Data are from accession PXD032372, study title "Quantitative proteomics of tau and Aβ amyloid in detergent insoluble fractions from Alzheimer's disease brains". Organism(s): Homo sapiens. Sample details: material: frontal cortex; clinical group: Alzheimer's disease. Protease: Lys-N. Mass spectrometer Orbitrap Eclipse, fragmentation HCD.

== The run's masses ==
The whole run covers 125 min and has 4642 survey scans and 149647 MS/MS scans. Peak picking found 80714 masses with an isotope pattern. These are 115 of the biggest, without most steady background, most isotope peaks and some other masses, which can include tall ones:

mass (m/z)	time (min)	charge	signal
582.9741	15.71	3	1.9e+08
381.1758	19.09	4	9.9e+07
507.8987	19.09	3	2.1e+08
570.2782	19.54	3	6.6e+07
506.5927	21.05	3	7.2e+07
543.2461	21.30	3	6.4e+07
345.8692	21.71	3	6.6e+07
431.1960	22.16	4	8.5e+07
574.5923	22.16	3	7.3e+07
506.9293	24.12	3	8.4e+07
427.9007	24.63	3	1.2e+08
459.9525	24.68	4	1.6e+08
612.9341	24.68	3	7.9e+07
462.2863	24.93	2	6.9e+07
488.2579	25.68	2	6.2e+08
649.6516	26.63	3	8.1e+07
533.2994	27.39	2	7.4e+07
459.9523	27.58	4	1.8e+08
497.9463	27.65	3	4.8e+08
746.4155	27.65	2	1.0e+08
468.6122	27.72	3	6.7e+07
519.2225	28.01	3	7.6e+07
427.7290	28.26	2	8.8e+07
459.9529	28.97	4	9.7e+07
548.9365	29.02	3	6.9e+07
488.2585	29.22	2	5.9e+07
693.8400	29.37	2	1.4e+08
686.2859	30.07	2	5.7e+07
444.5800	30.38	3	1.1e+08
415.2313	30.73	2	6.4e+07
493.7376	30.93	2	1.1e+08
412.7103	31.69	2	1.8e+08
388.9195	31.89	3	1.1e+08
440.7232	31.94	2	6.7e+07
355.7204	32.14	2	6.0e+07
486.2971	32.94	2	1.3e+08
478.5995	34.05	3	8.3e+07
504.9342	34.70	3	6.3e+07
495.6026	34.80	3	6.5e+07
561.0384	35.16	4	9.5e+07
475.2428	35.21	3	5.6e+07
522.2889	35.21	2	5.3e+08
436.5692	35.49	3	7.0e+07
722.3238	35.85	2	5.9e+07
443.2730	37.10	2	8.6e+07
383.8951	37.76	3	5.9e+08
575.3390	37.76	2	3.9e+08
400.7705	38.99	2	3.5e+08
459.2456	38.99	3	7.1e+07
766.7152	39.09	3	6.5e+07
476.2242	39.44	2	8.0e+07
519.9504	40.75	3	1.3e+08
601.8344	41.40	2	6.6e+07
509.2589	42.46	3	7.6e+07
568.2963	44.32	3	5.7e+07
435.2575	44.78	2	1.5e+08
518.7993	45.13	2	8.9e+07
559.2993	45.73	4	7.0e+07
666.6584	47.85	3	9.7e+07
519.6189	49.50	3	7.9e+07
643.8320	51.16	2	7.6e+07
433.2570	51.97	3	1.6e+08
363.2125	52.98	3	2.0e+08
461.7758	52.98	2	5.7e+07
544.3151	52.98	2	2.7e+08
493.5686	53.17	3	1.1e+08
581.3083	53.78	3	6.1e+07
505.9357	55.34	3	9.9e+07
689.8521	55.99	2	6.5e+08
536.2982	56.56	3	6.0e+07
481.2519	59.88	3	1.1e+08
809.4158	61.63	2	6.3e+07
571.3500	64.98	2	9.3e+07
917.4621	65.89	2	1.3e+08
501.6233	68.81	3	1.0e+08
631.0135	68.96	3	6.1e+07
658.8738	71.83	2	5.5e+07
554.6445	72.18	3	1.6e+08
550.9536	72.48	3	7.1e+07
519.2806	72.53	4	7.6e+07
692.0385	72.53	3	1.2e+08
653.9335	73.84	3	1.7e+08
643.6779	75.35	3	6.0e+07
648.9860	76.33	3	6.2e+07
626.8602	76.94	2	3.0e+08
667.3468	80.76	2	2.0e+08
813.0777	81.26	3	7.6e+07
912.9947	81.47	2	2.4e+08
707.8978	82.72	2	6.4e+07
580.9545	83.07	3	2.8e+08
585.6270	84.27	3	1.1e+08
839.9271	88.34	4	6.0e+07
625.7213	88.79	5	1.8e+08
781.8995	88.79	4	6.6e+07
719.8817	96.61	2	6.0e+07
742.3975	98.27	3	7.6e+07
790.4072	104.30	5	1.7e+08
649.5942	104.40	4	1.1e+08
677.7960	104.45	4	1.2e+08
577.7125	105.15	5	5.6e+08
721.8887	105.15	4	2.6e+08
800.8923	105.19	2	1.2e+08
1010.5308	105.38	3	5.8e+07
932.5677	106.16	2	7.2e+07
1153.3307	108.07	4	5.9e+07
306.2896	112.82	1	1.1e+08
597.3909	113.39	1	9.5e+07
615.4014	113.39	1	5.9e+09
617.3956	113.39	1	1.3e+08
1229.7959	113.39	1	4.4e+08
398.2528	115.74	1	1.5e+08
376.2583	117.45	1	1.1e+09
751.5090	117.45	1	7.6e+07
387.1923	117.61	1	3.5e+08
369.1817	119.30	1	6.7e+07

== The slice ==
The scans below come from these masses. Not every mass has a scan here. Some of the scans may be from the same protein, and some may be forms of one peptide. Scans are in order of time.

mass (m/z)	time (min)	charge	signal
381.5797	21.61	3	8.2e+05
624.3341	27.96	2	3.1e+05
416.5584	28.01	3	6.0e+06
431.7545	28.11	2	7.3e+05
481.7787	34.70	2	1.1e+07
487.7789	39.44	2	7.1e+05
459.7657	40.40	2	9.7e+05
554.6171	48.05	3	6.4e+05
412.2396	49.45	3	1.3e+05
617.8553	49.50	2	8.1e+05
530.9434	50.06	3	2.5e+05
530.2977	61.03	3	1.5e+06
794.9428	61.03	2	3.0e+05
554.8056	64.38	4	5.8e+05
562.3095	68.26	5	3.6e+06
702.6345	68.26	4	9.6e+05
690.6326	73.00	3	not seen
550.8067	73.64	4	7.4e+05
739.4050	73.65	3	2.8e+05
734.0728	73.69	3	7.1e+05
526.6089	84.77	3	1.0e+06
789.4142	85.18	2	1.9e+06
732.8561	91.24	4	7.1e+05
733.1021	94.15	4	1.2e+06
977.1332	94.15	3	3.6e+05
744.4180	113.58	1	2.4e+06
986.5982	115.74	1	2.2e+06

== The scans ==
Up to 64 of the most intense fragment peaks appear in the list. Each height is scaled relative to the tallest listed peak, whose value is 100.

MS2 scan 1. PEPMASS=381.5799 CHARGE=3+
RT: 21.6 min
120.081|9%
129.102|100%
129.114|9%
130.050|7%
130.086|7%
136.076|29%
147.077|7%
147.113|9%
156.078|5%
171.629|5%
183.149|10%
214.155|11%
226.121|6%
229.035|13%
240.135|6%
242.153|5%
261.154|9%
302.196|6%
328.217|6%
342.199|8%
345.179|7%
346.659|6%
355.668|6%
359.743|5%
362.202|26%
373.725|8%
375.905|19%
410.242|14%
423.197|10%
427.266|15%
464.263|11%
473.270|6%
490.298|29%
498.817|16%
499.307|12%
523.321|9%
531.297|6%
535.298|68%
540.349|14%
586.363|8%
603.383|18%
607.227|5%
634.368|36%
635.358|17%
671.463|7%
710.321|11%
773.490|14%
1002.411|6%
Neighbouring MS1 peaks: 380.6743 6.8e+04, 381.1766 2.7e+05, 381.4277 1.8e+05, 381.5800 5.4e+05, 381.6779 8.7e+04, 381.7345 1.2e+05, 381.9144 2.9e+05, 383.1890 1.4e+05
Assignment: KQIGIIKTNK
Match confidence: very high
Close rivals: none close
What each peak is:
m/z 147.11: y(1)
m/z 261.15: y(2)
m/z 362.20: y(3)
m/z 490.30: y(4)
m/z 603.38: y(5)
m/z 302.20: y(5)^2
m/z 773.49: y(7)
m/z 427.27: b(4)
m/z 540.35: b(5)
m/z 498.82: b(9)^2
m/z 129.10: y(1)-H2O
m/z 130.09: y(1)-NH3
m/z 345.18: y(3)-NH3
m/z 473.27: y(4)-NH3
m/z 586.36: y(5)-NH3
m/z 499.31: y(9)-NH3^2
m/z 240.14: b(2)-NH3
m/z 120.08: b(2)-H2O^2
m/z 410.24: b(4)-NH3
m/z 523.32: b(5)-NH3
m/z 375.91: prec-NH3^3

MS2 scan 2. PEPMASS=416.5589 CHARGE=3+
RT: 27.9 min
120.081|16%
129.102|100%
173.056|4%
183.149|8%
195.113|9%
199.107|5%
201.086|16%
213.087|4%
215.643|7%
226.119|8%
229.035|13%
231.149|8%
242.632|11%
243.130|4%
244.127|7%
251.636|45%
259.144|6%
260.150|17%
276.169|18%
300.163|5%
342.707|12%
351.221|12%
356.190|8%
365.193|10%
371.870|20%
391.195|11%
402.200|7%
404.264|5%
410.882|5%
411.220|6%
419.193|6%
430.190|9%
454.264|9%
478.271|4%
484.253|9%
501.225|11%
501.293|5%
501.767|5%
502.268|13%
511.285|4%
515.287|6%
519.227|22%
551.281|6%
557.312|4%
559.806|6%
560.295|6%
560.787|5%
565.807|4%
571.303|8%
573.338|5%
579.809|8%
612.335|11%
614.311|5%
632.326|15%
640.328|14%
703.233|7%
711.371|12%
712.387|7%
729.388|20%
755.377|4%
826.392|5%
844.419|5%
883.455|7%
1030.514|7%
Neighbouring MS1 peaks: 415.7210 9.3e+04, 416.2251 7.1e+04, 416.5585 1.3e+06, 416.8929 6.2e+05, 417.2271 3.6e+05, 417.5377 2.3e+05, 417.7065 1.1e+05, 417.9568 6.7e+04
Assignment: KFKDPLKDGEA
Match confidence: very high
Close rivals: none close
What each peak is:
m/z 632.33: y(6)
m/z 729.39: y(7)
m/z 365.19: y(7)^2
m/z 844.42: y(8)
m/z 560.30: y(10)^2
m/z 276.17: b(2)
m/z 404.26: b(3)
m/z 260.15: b(4)^2
m/z 515.29: b(9)^2
m/z 579.81: b(10)^2
m/z 201.09: y(2)-H2O
m/z 501.23: y(5)-H2O
m/z 614.31: y(6)-H2O
m/z 711.37: y(7)-H2O
m/z 356.19: y(7)-H2O^2
m/z 826.39: y(8)-H2O
m/z 551.28: y(10)-H2O^2
m/z 259.14: b(2)-NH3
m/z 502.27: b(4)-NH3
m/z 251.64: b(4)-NH3^2
m/z 300.16: b(5)-NH3^2
m/z 478.27: b(8)-NH3^2
m/z 571.30: b(10)-NH3^2
m/z 410.88: prec-NH3^3
m/z 391.20: int(FKD)
m/z 430.19: int(KDGE)
m/z 454.26: int(KDPL)
m/z 511.29: int(PLKDG)
m/z 640.33: int(PLKDGE)
m/z 120.08: imm(F)
m/z 411.22: prec-NH3^3 isotope

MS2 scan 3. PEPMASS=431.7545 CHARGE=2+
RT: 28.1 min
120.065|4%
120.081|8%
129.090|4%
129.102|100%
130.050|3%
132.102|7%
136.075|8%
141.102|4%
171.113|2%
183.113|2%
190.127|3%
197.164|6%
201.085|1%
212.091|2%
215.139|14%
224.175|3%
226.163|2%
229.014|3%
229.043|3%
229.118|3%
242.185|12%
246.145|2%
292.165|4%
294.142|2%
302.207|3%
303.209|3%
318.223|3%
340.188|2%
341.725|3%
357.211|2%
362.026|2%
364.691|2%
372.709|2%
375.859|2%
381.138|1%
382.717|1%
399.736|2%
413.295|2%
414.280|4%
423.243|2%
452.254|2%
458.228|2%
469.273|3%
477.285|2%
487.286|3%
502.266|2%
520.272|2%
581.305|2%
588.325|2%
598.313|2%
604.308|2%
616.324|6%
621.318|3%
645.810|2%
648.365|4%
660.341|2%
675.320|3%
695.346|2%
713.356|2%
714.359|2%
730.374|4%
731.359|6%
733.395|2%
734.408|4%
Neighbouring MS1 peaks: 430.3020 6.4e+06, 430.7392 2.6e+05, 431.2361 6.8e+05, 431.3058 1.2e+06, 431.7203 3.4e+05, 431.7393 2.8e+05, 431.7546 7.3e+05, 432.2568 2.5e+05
Assignment: KLDYKPV
Match confidence: very high
Close rivals: none close
What each peak is:
m/z 215.14: y(2)
m/z 621.32: y(5)
m/z 734.41: y(6)
m/z 242.19: b(2)
m/z 357.21: b(3)
m/z 520.27: b(4)
m/z 648.37: b(5)
m/z 604.31: y(5)-NH3
m/z 224.18: b(2)-H2O
m/z 340.19: b(3)-NH3
m/z 502.27: b(4)-H2O
m/z 423.24: prec-NH3^2
m/z 136.08: imm(Y)

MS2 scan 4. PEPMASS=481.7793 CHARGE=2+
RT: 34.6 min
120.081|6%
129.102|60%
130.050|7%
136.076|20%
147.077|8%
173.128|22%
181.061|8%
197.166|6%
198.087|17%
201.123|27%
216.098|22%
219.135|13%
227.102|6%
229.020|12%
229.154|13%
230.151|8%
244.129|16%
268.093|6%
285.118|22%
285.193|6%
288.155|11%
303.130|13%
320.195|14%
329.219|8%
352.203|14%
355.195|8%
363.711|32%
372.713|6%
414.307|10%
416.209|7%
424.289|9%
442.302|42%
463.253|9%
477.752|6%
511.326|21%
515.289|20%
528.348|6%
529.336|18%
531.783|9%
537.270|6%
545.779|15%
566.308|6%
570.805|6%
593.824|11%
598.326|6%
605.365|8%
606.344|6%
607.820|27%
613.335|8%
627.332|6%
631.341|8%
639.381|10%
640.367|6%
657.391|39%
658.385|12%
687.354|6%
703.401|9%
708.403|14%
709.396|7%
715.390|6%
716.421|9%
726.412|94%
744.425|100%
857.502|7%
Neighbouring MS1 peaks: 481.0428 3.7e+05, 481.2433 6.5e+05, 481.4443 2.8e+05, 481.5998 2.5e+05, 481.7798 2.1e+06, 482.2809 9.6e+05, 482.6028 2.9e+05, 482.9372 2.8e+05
Assignment: KTVISQSLS
Match confidence: very high
Close rivals: none close
What each peak is:
m/z 219.14: y(2)
m/z 230.15: b(2)
m/z 329.22: b(3)
m/z 442.30: b(4)
m/z 529.34: b(5)
m/z 657.39: b(6)
m/z 744.43: b(7)
m/z 372.71: b(7)^2
m/z 857.50: b(8)
m/z 201.12: y(2)-H2O
m/z 288.16: y(3)-H2O
m/z 416.21: y(4)-H2O
m/z 715.39: y(7)-H2O
m/z 424.29: b(4)-H2O
m/z 511.33: b(5)-H2O
m/z 639.38: b(6)-H2O
m/z 640.37: b(6)-NH3
m/z 320.20: b(6)-H2O^2
m/z 726.41: b(7)-H2O
m/z 363.71: b(7)-H2O^2
m/z 414.31: a(4)
m/z 198.09: int(SQ-H2O)
m/z 216.10: int(SQ)
m/z 285.12: int(SQS-H2O)
m/z 303.13: int(SQS)

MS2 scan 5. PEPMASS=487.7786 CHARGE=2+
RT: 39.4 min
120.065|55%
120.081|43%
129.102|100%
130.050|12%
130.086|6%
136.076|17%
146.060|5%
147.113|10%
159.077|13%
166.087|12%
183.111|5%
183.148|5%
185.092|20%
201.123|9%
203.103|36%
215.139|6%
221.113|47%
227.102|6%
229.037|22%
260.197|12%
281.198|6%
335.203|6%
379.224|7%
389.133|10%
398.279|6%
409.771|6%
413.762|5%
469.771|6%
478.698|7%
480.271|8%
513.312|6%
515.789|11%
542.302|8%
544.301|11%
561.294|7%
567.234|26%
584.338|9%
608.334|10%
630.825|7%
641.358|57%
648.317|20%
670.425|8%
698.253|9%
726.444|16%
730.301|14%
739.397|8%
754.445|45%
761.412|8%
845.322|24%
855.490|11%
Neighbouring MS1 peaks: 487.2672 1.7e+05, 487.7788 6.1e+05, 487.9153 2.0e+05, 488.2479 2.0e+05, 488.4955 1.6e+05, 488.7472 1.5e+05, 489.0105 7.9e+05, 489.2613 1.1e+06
Assignment: KAVVDAGITT
Match confidence: very high
Close rivals: none close
What each peak is:
m/z 120.07: y(1)
m/z 221.11: y(2)
m/z 398.28: b(4)
m/z 584.34: b(6)
m/z 641.36: b(7)
m/z 754.45: b(8)
m/z 855.49: b(9)
m/z 203.10: y(2)-H2O
m/z 183.11: b(2)-NH3
m/z 281.20: b(3)-H2O

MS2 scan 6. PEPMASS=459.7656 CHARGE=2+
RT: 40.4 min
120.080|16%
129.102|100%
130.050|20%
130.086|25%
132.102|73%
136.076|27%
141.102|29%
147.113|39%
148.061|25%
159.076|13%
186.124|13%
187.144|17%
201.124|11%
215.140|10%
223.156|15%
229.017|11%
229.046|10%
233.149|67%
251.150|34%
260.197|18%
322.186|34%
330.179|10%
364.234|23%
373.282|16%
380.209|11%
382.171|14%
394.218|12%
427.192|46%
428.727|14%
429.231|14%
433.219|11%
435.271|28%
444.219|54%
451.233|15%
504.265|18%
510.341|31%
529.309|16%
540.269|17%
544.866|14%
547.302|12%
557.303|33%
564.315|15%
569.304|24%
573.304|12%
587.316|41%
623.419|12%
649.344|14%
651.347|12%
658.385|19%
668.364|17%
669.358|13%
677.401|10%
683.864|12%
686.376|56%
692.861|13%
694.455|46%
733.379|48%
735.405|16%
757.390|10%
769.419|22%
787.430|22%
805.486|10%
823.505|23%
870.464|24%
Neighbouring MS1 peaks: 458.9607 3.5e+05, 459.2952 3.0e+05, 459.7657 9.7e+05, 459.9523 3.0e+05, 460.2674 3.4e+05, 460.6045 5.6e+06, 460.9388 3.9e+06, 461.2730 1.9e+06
Assignment: KNISGSVTL
Match confidence: high
Close rivals: none close
What each peak is:
m/z 132.10: y(1)
m/z 233.15: y(2)
m/z 587.32: b(6)
m/z 686.38: b(7)
m/z 787.43: b(8)
m/z 394.22: b(8)^2
m/z 215.14: y(2)-H2O
m/z 569.30: b(6)-H2O
m/z 669.36: b(7)-NH3
m/z 769.42: b(8)-H2O
m/z 658.39: a(7)
Further peaks fit a co-eluting peptide: KGSGNLEAIHIIK, 3+, precursor 460.60. Ions: y(1) 147.11, b(2) 186.12, y(2) 260.20, b(4) 330.18, y(3) 373.28, b(5) 444.22, y(4) 510.34, b(6) 557.30, y(5) 623.42, y(7) 823.51, b(9) 870.46

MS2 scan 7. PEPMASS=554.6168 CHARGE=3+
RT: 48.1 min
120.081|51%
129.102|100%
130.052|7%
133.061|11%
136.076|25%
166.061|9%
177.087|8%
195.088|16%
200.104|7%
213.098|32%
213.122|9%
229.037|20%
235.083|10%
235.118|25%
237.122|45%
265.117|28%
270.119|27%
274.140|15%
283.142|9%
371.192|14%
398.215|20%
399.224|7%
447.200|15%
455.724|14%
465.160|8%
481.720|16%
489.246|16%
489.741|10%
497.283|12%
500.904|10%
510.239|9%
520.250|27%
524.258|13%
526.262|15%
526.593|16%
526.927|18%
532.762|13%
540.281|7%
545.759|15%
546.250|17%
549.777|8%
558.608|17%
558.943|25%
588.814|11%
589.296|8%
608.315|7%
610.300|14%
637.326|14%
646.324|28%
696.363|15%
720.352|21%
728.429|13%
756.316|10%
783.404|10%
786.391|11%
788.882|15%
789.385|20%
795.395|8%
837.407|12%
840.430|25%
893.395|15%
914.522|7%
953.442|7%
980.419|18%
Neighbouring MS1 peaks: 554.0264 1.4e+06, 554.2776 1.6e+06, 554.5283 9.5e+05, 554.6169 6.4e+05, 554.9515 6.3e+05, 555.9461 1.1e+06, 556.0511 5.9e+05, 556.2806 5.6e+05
Assignment: KLKGEATVSFDDPPSA
Match confidence: high
Close rivals: none close
What each peak is:
m/z 177.09: y(2)
m/z 274.14: y(3)
m/z 371.19: y(4)
m/z 728.43: b(7)
m/z 914.52: b(9)
m/z 588.81: b(11)^2
m/z 646.32: b(12)^2
m/z 637.33: b(12)-H2O^2
m/z 120.08: imm(F)

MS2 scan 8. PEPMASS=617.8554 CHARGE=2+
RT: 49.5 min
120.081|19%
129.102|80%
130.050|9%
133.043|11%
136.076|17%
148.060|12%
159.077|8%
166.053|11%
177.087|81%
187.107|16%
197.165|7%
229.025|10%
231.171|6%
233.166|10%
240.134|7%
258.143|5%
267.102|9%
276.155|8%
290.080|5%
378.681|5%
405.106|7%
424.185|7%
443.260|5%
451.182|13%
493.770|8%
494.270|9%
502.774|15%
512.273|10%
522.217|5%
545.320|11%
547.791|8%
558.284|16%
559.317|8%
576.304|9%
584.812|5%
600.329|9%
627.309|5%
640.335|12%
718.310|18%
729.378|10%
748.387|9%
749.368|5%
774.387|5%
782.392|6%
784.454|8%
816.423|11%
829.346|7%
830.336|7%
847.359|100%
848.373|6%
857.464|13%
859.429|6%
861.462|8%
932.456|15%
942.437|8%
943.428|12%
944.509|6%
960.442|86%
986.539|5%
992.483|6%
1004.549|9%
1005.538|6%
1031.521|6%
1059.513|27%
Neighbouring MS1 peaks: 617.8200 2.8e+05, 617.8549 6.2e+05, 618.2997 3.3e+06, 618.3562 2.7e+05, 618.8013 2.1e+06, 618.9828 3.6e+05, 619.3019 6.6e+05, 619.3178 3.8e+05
Assignment: KQLTEEKFIV
Match confidence: high
Close rivals: none close
What each peak is:
m/z 231.17: y(2)
m/z 729.38: b(6)
m/z 1004.55: b(8)
m/z 502.77: b(8)^2
m/z 559.32: b(9)^2
m/z 240.13: b(2)-NH3
m/z 986.54: b(8)-H2O
m/z 493.77: b(8)-H2O^2
m/z 120.08: imm(F)
m/z 494.27: b(8)-H2O^2 isotope
Further peaks fit a co-eluting peptide: KNSLDC(+57.02)EIVSA, 2+, precursor 618.30. Ions: y(2) 177.09, y(3) 276.16, b(4) 443.26, b(5) 558.28, b(7) 847.36, b(8) 960.44, b(9) 1059.51

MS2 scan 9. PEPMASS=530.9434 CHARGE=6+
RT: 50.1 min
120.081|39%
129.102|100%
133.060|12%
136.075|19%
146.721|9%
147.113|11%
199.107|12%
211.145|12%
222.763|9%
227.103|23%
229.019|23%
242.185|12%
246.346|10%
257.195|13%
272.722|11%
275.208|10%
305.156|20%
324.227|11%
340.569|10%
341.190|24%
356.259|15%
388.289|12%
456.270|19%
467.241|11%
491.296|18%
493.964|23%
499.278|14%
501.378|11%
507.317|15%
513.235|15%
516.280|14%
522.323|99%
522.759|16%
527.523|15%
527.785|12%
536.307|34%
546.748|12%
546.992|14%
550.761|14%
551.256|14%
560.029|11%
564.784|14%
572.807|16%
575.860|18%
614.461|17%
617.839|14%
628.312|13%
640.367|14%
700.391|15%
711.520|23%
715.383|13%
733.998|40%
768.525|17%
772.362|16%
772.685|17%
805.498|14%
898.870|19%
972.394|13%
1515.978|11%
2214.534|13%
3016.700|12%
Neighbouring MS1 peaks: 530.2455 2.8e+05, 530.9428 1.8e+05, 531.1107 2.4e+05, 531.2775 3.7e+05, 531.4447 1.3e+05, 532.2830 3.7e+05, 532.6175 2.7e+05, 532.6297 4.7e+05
Assignment: unknown

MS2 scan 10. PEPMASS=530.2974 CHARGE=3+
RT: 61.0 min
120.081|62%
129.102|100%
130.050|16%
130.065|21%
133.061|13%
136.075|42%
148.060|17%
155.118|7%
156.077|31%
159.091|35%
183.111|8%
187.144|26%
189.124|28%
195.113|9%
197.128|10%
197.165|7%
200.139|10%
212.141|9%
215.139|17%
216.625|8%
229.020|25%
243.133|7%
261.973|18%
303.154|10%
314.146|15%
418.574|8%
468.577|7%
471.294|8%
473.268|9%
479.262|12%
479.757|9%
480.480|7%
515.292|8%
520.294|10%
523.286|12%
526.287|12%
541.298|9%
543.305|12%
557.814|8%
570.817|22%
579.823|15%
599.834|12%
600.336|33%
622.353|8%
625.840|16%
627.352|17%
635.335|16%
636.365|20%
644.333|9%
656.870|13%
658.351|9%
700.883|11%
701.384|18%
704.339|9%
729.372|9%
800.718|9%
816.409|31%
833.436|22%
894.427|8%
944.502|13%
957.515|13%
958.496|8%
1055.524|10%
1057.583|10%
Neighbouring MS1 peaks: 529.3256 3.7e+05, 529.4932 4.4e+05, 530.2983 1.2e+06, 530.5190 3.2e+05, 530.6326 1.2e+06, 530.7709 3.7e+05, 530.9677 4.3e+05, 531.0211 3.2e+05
Assignment: KASLAETDKITLEVA
Match confidence: very high
Close rivals: none close
What each peak is:
m/z 189.12: y(2)
m/z 200.14: b(2)
m/z 471.29: b(5)
m/z 600.34: b(6)
m/z 701.38: b(7)
m/z 816.41: b(8)
m/z 944.50: b(9)
m/z 1057.58: b(10)
m/z 579.82: b(11)^2
m/z 636.37: b(12)^2
m/z 700.88: b(13)^2
m/z 183.11: b(2)-NH3
m/z 520.29: b(10)-H2O^2
m/z 570.82: b(11)-H2O^2

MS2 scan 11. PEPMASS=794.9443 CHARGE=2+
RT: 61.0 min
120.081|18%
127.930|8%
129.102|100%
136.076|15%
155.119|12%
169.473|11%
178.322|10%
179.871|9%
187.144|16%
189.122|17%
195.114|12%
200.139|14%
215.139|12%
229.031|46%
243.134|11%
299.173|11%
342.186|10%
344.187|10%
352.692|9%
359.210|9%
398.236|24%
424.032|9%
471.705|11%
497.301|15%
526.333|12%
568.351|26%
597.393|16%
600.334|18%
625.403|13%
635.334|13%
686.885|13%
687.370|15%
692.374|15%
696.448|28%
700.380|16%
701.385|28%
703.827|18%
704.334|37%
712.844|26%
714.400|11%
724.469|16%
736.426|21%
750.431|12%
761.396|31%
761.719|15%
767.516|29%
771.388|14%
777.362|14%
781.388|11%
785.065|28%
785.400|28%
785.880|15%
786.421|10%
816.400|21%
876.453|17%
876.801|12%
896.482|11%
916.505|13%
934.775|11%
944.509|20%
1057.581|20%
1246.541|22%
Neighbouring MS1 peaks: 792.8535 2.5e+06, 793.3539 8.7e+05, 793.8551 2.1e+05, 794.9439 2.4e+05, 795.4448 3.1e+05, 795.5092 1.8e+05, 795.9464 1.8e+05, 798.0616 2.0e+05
The same neutral mass as scan 10, at another charge and at about the same time. The peaks in common include scan 10's b(2), b(6), b(7), b(8), b(9), b(10) and y(2).
Assignment: KASLAETDKITLEVA
Match confidence: very high
Close rivals: none close
What each peak is:
m/z 189.12: y(2)
m/z 200.14: b(2)
m/z 600.33: b(6)
m/z 701.39: b(7)
m/z 816.40: b(8)
m/z 944.51: b(9)
m/z 1057.58: b(10)
m/z 750.43: b(14)^2
m/z 342.19: b(7)-H2O^2
m/z 692.37: b(13)-NH3^2
m/z 916.51: a(9)
m/z 786.42: prec-NH3^2

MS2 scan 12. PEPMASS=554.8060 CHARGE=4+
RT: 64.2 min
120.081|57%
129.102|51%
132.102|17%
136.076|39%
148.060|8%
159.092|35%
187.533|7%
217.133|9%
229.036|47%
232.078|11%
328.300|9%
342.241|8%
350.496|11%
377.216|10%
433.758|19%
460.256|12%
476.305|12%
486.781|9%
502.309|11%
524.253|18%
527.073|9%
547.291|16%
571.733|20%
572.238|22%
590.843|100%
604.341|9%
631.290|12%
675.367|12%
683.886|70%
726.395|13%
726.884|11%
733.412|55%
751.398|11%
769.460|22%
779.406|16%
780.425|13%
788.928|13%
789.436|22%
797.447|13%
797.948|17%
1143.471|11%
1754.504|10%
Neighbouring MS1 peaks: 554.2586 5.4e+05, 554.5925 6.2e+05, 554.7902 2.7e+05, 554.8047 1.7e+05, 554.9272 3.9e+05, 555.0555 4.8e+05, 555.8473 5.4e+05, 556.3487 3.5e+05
Assignment: KFTM(+15.99)VQVWPVRQVRPVTE
Match confidence: high
Close rivals: none close
What each peak is:
m/z 148.06: y(1)
m/z 590.84: y(10)^2
m/z 683.89: y(11)^2
m/z 733.41: y(12)^2
m/z 797.45: y(13)^2
m/z 377.22: b(3)
m/z 524.25: b(4)
m/z 675.37: y(11)-NH3^2
m/z 788.93: y(13)-NH3^2
m/z 460.26: b(4)-CH4SO
m/z 120.08: imm(F)
m/z 159.09: imm(W)
m/z 789.44: y(13)-NH3^2 isotope
m/z 797.95: y(13)^2 isotope

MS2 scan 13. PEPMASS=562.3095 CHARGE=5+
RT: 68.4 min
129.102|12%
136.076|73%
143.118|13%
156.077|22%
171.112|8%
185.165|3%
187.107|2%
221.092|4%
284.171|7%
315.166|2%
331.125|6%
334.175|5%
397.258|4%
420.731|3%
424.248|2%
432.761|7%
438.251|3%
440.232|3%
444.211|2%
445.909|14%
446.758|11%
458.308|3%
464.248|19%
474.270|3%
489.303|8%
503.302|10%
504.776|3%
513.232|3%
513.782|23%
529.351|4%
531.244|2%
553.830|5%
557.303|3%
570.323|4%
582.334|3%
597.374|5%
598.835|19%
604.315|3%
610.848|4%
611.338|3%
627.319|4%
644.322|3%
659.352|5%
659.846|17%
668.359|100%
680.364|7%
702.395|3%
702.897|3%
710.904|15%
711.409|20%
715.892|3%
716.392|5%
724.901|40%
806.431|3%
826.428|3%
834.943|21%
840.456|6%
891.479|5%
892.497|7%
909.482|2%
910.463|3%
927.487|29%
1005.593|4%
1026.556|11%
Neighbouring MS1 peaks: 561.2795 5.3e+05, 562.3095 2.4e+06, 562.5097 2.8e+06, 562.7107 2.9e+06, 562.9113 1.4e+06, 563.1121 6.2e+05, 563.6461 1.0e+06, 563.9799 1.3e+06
Assignment: KNLRVGSHITGGDIYGIVSENSLIKH
Match confidence: very high
Close rivals: none close
What each peak is:
m/z 156.08: y(1)
m/z 284.17: y(2)
m/z 397.26: y(3)
m/z 597.37: y(5)
m/z 711.41: y(6)
m/z 840.46: y(7)
m/z 420.73: y(7)^2
m/z 927.49: y(8)
m/z 464.25: y(8)^2
m/z 1026.56: y(9)
m/z 513.78: y(9)^2
m/z 570.32: y(10)^2
m/z 598.84: y(11)^2
m/z 680.36: y(12)^2
m/z 446.76: b(8)^2
m/z 1005.59: b(9)
m/z 503.30: b(9)^2
m/z 553.83: b(10)^2
m/z 582.33: b(11)^2
m/z 610.85: b(12)^2
m/z 668.36: b(13)^2
m/z 445.91: b(13)^3
m/z 724.90: b(14)^2
m/z 806.43: b(15)^2
m/z 834.94: b(16)^2
m/z 891.48: b(17)^2
m/z 909.48: y(8)-H2O
m/z 910.46: y(8)-NH3
m/z 504.78: y(9)-H2O^2
m/z 659.35: b(13)-H2O^2
m/z 659.85: b(13)-NH3^2
m/z 715.89: b(14)-H2O^2
m/z 716.39: b(14)-NH3^2
m/z 826.43: b(16)-NH3^2
m/z 143.12: int(GI-CO)
m/z 171.11: int(GI)
m/z 187.11: int(VS)
m/z 221.09: int(YG)
m/z 315.17: int(NSL)
m/z 331.13: int(SEN)
m/z 334.18: int(IYG)
m/z 444.21: int(ENSL)
m/z 136.08: imm(Y)

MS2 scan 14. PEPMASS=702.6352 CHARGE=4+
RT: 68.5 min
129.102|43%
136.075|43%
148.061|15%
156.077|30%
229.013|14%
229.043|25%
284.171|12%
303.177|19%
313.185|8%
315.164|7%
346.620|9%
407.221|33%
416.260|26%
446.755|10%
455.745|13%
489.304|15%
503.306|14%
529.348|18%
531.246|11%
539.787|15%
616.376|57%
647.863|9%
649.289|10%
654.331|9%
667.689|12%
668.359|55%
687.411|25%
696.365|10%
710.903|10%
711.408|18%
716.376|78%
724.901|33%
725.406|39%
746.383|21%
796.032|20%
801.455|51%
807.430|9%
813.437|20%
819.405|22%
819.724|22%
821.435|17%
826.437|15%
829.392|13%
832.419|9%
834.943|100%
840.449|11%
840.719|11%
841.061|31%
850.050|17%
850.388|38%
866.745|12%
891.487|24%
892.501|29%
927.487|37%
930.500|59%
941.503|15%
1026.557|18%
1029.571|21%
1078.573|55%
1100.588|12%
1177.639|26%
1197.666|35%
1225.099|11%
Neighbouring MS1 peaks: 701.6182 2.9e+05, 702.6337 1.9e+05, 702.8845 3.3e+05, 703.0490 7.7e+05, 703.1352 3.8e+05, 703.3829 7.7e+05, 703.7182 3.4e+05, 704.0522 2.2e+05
Same neutral mass as scan 13, at another charge and at about the same time. The peaks in common include scan 13's b(16)^2, b(17)^2, y(1), y(2), y(6), y(7), y(8) and y(9).
Assignment: KNLRVGSHITGGDIYGIVSENSLIKH
Match confidence: high
Close rivals: none close
What each peak is:
m/z 156.08: y(1)
m/z 284.17: y(2)
m/z 711.41: y(6)
m/z 840.45: y(7)
m/z 927.49: y(8)
m/z 1026.56: y(9)
m/z 892.50: b(8)
m/z 446.76: b(8)^2
m/z 503.31: b(9)^2
m/z 668.36: b(13)^2
m/z 724.90: b(14)^2
m/z 834.94: b(16)^2
m/z 891.49: b(17)^2
m/z 826.44: b(16)-NH3^2
m/z 315.16: int(NSL)
m/z 136.08: imm(Y)
m/z 725.41: b(14)^2 isotope
Further peaks fit a co-eluting peptide: KGTVLC(+57.02)GPPPAVENASLIGAR, 3+, precursor 703.05. Ions: y(3) 303.18, y(4) 416.26, y(5) 529.35, y(6) 616.38, y(7) 687.41, b(7) 716.38, y(8) 801.46, y(9) 930.50, y(10) 1029.57, b(11) 1078.57, b(12) 1177.64

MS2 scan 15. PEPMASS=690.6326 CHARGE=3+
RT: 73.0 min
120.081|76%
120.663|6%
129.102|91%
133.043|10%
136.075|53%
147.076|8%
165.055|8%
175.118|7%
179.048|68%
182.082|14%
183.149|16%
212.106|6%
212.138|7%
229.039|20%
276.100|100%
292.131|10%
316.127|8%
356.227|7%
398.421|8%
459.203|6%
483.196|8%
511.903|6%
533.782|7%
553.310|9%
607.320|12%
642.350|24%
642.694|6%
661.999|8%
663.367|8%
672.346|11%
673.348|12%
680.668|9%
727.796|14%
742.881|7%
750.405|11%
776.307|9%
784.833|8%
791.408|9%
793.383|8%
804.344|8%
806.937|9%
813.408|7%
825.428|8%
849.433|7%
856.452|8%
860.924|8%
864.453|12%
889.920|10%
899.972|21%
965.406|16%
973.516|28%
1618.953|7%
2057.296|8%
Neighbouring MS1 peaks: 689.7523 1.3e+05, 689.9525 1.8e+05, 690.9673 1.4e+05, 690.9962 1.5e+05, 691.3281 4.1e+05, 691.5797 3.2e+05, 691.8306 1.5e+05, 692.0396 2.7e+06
Assignment: KC(+57.02)HFDYNPYNDNLIPC(+57.02)
Match confidence: high
Close rivals: none close
What each peak is:
m/z 179.05: y(1)
m/z 276.10: y(2)
m/z 965.41: b(7)
m/z 483.20: b(7)^2
m/z 727.80: b(11)^2
m/z 776.31: b(12)-NH3^2
m/z 120.08: imm(F)
m/z 133.04: imm(C(cam))
m/z 136.08: imm(Y)

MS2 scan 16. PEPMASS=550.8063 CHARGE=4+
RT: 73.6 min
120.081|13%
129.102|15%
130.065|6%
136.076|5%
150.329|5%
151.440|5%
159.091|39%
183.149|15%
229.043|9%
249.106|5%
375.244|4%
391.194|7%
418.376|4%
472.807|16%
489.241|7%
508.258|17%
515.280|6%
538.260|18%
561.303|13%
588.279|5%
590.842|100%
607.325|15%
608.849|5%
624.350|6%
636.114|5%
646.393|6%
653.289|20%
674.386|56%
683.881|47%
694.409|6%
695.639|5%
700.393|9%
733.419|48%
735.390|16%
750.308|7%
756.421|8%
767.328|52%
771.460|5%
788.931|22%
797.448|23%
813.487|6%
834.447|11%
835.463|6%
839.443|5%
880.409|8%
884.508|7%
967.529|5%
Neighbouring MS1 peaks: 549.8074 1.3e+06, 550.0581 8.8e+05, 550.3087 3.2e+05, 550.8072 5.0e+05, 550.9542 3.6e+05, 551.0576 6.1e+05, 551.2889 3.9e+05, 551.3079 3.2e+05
Against scan 12, the neutral mass is about 16.00 Da lighter. Recurring here: that scan's y(10)^2, y(11)^2, y(12)^2 and y(13)^2. Shifted by that mass: that scan's b(4) to 508.26.
Assignment: KFTMVQVWPVRQVRPVTE
Match confidence: high
Close rivals: none close
What each peak is:
m/z 249.11: y(2)
m/z 700.39: y(6)
m/z 590.84: y(10)^2
m/z 683.88: y(11)^2
m/z 733.42: y(12)^2
m/z 797.45: y(13)^2
m/z 508.26: b(4)
m/z 607.33: b(5)
m/z 735.39: b(6)
m/z 834.45: b(7)
m/z 967.53: y(8)-NH3
m/z 788.93: y(13)-NH3^2
m/z 120.08: imm(F)
m/z 159.09: imm(W)
Further peaks fit a co-eluting peptide: KFVEGLPINDFSRE, 3+, precursor 550.95. Ions: y(3) 391.19, y(4) 538.26, b(5) 561.30, y(5) 653.29, b(6) 674.39, y(6) 767.33, y(7) 880.41

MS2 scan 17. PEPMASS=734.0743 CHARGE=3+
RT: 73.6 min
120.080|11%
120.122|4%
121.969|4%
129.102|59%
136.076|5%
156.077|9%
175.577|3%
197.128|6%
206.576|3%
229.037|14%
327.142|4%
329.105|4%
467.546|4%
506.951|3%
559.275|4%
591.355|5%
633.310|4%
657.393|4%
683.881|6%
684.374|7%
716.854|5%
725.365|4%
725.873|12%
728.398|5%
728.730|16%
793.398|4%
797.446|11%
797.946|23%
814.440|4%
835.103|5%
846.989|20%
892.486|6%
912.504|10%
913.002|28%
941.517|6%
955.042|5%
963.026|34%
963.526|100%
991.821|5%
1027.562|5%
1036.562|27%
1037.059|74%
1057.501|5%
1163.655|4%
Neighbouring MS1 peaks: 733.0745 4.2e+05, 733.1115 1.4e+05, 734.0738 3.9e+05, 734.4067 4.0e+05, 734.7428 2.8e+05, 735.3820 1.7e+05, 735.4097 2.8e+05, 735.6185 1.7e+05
Assignment: KFTMVQVWPVRQVRPVTE
Match confidence: high
Close rivals: none close
What each peak is:
m/z 683.88: y(11)^2
m/z 797.45: y(13)^2
m/z 846.99: y(14)^2
m/z 912.50: y(15)^2
m/z 963.03: y(16)^2
m/z 1036.56: y(17)^2
m/z 1163.66: y(10)-NH3
m/z 1027.56: y(17)-H2O^2
m/z 728.40: prec-NH3^3
m/z 120.08: imm(F)

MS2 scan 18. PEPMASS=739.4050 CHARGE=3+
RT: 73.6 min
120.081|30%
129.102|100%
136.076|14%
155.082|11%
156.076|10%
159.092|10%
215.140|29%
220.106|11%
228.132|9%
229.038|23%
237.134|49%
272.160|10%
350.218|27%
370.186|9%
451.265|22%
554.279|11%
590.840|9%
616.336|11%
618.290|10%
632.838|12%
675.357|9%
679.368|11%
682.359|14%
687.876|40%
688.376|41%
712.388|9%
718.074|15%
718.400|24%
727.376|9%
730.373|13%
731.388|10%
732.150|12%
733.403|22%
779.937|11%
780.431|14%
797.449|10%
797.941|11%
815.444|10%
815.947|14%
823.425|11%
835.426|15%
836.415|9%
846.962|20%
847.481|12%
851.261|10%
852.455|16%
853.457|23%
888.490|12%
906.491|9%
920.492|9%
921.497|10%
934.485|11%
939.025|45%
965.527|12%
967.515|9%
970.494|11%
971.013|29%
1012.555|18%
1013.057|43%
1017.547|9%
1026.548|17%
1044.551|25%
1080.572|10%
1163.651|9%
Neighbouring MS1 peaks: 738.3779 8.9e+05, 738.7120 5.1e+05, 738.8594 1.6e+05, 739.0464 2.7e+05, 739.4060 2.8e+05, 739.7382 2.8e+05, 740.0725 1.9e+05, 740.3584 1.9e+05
Same neutral mass as scan 12, in a different charge state, but 9 min later. Shared peaks include scan 12's y(10)^2, y(12)^2 and y(13)^2.
Assignment: KFTM(+15.99)VQVWPVRQVRPVTE
Match confidence: high
Close rivals: none close
What each peak is:
m/z 590.84: y(10)^2
m/z 733.40: y(12)^2
m/z 797.45: y(13)^2
m/z 920.49: y(15)^2
m/z 971.01: y(16)^2
m/z 1044.55: y(17)^2
m/z 967.52: y(8)-NH3
m/z 1163.65: y(10)-NH3
m/z 675.36: y(11)-NH3^2
m/z 888.49: y(15)-CH4SO^2
m/z 1012.56: y(17)-CH4SO^2
m/z 1026.55: b(17)-NH3^2
m/z 120.08: imm(F)
m/z 159.09: imm(W)
m/z 1013.06: y(17)-CH4SO^2 isotope

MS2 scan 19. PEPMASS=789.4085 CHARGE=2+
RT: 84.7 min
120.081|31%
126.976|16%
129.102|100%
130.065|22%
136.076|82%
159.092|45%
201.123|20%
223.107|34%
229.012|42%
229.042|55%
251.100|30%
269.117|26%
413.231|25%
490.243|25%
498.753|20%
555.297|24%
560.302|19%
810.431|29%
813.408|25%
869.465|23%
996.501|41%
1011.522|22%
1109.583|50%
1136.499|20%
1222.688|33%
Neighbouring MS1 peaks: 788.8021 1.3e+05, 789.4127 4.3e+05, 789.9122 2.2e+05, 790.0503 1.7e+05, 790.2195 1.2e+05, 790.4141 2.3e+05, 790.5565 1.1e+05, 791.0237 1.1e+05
Assignment: KHFPSVNWLISYS
Match confidence: very high
Close rivals: none close
What each peak is:
m/z 269.12: y(2)
m/z 413.23: b(3)
m/z 810.43: b(7)
m/z 996.50: b(8)
m/z 498.75: b(8)^2
m/z 1109.58: b(9)
m/z 555.30: b(9)^2
m/z 1222.69: b(10)
m/z 251.10: y(2)-H2O
m/z 490.24: b(8)-NH3^2
m/z 201.12: int(IS)
m/z 120.08: imm(F)
m/z 136.08: imm(Y)
m/z 159.09: imm(W)

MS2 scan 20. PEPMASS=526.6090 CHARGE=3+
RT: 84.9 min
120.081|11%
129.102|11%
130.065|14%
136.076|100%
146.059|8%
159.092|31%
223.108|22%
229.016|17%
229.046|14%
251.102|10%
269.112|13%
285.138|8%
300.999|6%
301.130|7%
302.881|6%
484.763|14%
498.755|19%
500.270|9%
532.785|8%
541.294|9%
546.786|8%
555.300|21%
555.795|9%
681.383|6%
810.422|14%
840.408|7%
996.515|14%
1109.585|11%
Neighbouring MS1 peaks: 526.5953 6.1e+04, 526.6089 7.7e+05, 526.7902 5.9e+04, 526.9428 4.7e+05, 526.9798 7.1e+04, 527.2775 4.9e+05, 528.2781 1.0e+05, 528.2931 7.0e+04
Same neutral mass as scan 19, in a different charge state and at about the same time. Shared peaks include that scan's b(7), b(8), b(8)^2, b(9), b(9)^2 and y(2).
Assignment: KHFPSVNWLISYS
Match confidence: high
Close rivals: none close
What each peak is:
m/z 269.11: y(2)
m/z 810.42: b(7)
m/z 996.52: b(8)
m/z 498.76: b(8)^2
m/z 1109.59: b(9)
m/z 555.30: b(9)^2
m/z 251.10: y(2)-H2O
m/z 546.79: b(9)-NH3^2
m/z 301.13: int(NW)
m/z 120.08: imm(F)
m/z 136.08: imm(Y)
m/z 159.09: imm(W)

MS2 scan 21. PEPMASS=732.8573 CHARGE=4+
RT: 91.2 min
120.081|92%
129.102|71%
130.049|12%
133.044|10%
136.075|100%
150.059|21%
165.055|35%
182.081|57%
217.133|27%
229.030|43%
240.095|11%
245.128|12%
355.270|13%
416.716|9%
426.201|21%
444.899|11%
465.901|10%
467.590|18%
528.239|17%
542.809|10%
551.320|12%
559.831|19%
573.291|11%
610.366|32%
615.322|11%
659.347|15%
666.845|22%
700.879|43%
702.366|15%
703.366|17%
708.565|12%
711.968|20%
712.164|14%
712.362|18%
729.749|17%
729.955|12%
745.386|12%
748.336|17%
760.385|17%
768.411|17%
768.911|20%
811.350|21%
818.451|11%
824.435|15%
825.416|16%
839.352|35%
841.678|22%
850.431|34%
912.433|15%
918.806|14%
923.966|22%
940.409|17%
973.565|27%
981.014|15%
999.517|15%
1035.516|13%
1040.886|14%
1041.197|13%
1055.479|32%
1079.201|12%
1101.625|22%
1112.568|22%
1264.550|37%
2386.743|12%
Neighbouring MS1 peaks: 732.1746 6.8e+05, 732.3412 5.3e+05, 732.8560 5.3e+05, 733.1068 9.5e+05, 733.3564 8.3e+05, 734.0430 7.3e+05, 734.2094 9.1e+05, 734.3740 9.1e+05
Assignment: KLIKDDFLQQNGYTPYDRFC(+57.02)PFY
Match confidence: high
Close rivals: none close
What each peak is:
m/z 182.08: y(1)
m/z 426.20: y(3)
m/z 1264.55: y(9)
m/z 355.27: b(3)
m/z 973.57: b(8)
m/z 1101.63: b(9)
m/z 551.32: b(9)^2
m/z 700.88: b(12)^2
m/z 467.59: b(12)^3
m/z 542.81: b(9)-NH3^2
m/z 839.35: int(PYDRFC(+57.02))
m/z 120.08: imm(F)
m/z 133.04: imm(C(cam))
m/z 136.08: imm(Y)

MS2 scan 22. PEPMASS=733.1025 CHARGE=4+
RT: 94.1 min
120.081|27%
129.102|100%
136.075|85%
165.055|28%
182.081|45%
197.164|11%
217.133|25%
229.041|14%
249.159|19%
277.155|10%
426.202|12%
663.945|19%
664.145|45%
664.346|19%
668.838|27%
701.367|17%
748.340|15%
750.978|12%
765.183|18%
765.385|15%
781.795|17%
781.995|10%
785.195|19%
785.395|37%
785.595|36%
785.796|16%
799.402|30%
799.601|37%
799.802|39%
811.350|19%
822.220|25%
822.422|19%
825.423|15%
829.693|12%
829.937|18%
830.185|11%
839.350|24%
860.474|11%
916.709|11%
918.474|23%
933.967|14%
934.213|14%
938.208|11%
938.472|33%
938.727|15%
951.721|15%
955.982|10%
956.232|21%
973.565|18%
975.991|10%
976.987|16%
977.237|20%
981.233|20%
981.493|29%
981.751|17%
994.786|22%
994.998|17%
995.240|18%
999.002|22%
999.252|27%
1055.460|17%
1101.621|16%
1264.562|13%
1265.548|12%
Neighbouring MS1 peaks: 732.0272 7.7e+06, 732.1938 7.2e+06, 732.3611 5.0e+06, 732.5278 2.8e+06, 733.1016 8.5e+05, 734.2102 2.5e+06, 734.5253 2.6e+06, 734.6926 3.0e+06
Against scan 21, this peptide measures about 0.98 Da heavier. Shared peaks include scan 21's b(8), b(9), y(1), y(3) and y(9). Moved by the same mass, divided by the ion's charge: that scan's b(12)^2 to 701.37.
Assignment: KLIKDDFLQQN(+0.98)GYTPYDRFC(+57.02)PFY
Match confidence: moderate
Close rivals: none close
What each peak is:
m/z 182.08: y(1)
m/z 426.20: y(3)
m/z 1264.56: y(9)
m/z 860.47: b(7)
m/z 973.57: b(8)
m/z 1101.62: b(9)
m/z 701.37: b(12)^2
m/z 664.35: b(11)-NH3^2
m/z 120.08: imm(F)
m/z 136.08: imm(Y)

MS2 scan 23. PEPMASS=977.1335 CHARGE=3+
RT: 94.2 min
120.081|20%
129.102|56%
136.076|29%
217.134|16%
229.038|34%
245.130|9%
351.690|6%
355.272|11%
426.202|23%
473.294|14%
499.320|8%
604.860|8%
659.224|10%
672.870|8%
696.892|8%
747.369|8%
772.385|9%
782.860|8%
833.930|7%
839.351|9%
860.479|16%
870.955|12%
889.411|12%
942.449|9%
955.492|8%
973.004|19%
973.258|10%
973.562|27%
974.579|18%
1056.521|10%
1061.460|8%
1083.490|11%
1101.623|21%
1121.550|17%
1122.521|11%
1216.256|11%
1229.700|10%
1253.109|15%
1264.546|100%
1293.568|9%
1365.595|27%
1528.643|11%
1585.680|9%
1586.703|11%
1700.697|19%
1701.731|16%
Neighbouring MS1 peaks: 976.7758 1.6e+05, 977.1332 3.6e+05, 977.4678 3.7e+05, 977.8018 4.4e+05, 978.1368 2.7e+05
Against scan 21, the neutral mass is about 0.98 Da heavier. Recurring here: scan 21's b(3), b(8), b(9), y(3) and y(9).
Assignment: KLIKDDFLQQN(+0.98)GYTPYDRFC(+57.02)PFY
Match confidence: high
Close rivals: none close
What each peak is:
m/z 426.20: y(3)
m/z 889.41: y(6)
m/z 1264.55: y(9)
m/z 1365.60: y(10)
m/z 1528.64: y(11)
m/z 1585.68: y(12)
m/z 1700.70: y(13)
m/z 355.27: b(3)
m/z 860.48: b(7)
m/z 973.56: b(8)
m/z 1101.62: b(9)
m/z 1229.70: b(10)
m/z 672.87: b(11)^2
m/z 217.13: int(PF-CO)
m/z 245.13: int(PF)
m/z 839.35: int(PYDRFC(+57.02))
m/z 120.08: imm(F)
m/z 136.08: imm(Y)

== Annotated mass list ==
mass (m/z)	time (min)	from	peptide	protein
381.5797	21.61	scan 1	KQIGIIKTNK	FUS (or a close relative)
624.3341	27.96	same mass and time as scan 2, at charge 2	KFKDPLKDGEA	ATP6V1A
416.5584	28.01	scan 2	KFKDPLKDGEA	ATP6V1A
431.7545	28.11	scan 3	KLDYKPV	PSMC6
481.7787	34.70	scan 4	KTVISQSLS	ATP6V1A
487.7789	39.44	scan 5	KAVVDAGITT	PALS2
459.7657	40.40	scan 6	KNISGSVTL	PALS2
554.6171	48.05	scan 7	KLKGEATVSFDDPPSA	FUS
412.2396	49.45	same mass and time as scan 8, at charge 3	KQLTEEKFIV	PSMC6
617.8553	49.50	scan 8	KQLTEEKFIV	PSMC6
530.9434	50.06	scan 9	not assigned	-
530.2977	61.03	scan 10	KASLAETDKITLEVA	ATP6V1A
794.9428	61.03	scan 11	KASLAETDKITLEVA	ATP6V1A
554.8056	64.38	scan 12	KFTM(+15.99)VQVWPVRQVRPVTE	ATP6V1A
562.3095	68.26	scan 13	KNLRVGSHITGGDIYGIVSENSLIKH	ATP6V1A
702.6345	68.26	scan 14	KNLRVGSHITGGDIYGIVSENSLIKH	ATP6V1A
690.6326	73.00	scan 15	KC(+57.02)HFDYNPYNDNLIPC(+57.02)	PALS2
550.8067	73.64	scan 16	KFTMVQVWPVRQVRPVTE	ATP6V1A
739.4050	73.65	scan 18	KFTM(+15.99)VQVWPVRQVRPVTE	ATP6V1A
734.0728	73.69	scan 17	KFTMVQVWPVRQVRPVTE	ATP6V1A
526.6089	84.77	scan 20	KHFPSVNWLISYS	ATP6V1A
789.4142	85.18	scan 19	KHFPSVNWLISYS	ATP6V1A
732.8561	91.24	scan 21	KLIKDDFLQQNGYTPYDRFC(+57.02)PFY	ATP6V1A
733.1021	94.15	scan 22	KLIKDDFLQQN(+0.98)GYTPYDRFC(+57.02)PFY (uncertain)	ATP6V1A, if the peptide is right
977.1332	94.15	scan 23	KLIKDDFLQQN(+0.98)GYTPYDRFC(+57.02)PFY	ATP6V1A
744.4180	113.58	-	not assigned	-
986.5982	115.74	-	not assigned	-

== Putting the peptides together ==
- Scans 1 and 7: 2 peptides of RNA-binding protein FUS (FUS, P35637). These scans cover residues 306-315 and 332-347 of its 526 residues. 1 of the peptides could also come from a close relative.
- Scans 2, 4, 10, 11, 12, 13, 14, 16, 17, 18, 19, 20, 21 and 23: 7 peptides of V-type proton ATPase catalytic subunit A (ATP6V1A, P38606). These scans cover residues 139-164, 202-219, 256-264, 443-455, 498-535 and 585-595 of its 617 residues. Scan 22 may belong here too.
- Scans 3 and 8: 2 peptides of 26S proteasome regulatory subunit 10B (PSMC6, P62333). These scans cover residues 62-71 and 383-389 of its 389 residues.
- Scans 5, 6 and 15: 3 peptides of Protein PALS2 (PALS2, Q9NZW5). These scans cover residues 195-203, 221-236 and 469-478 of its 540 residues.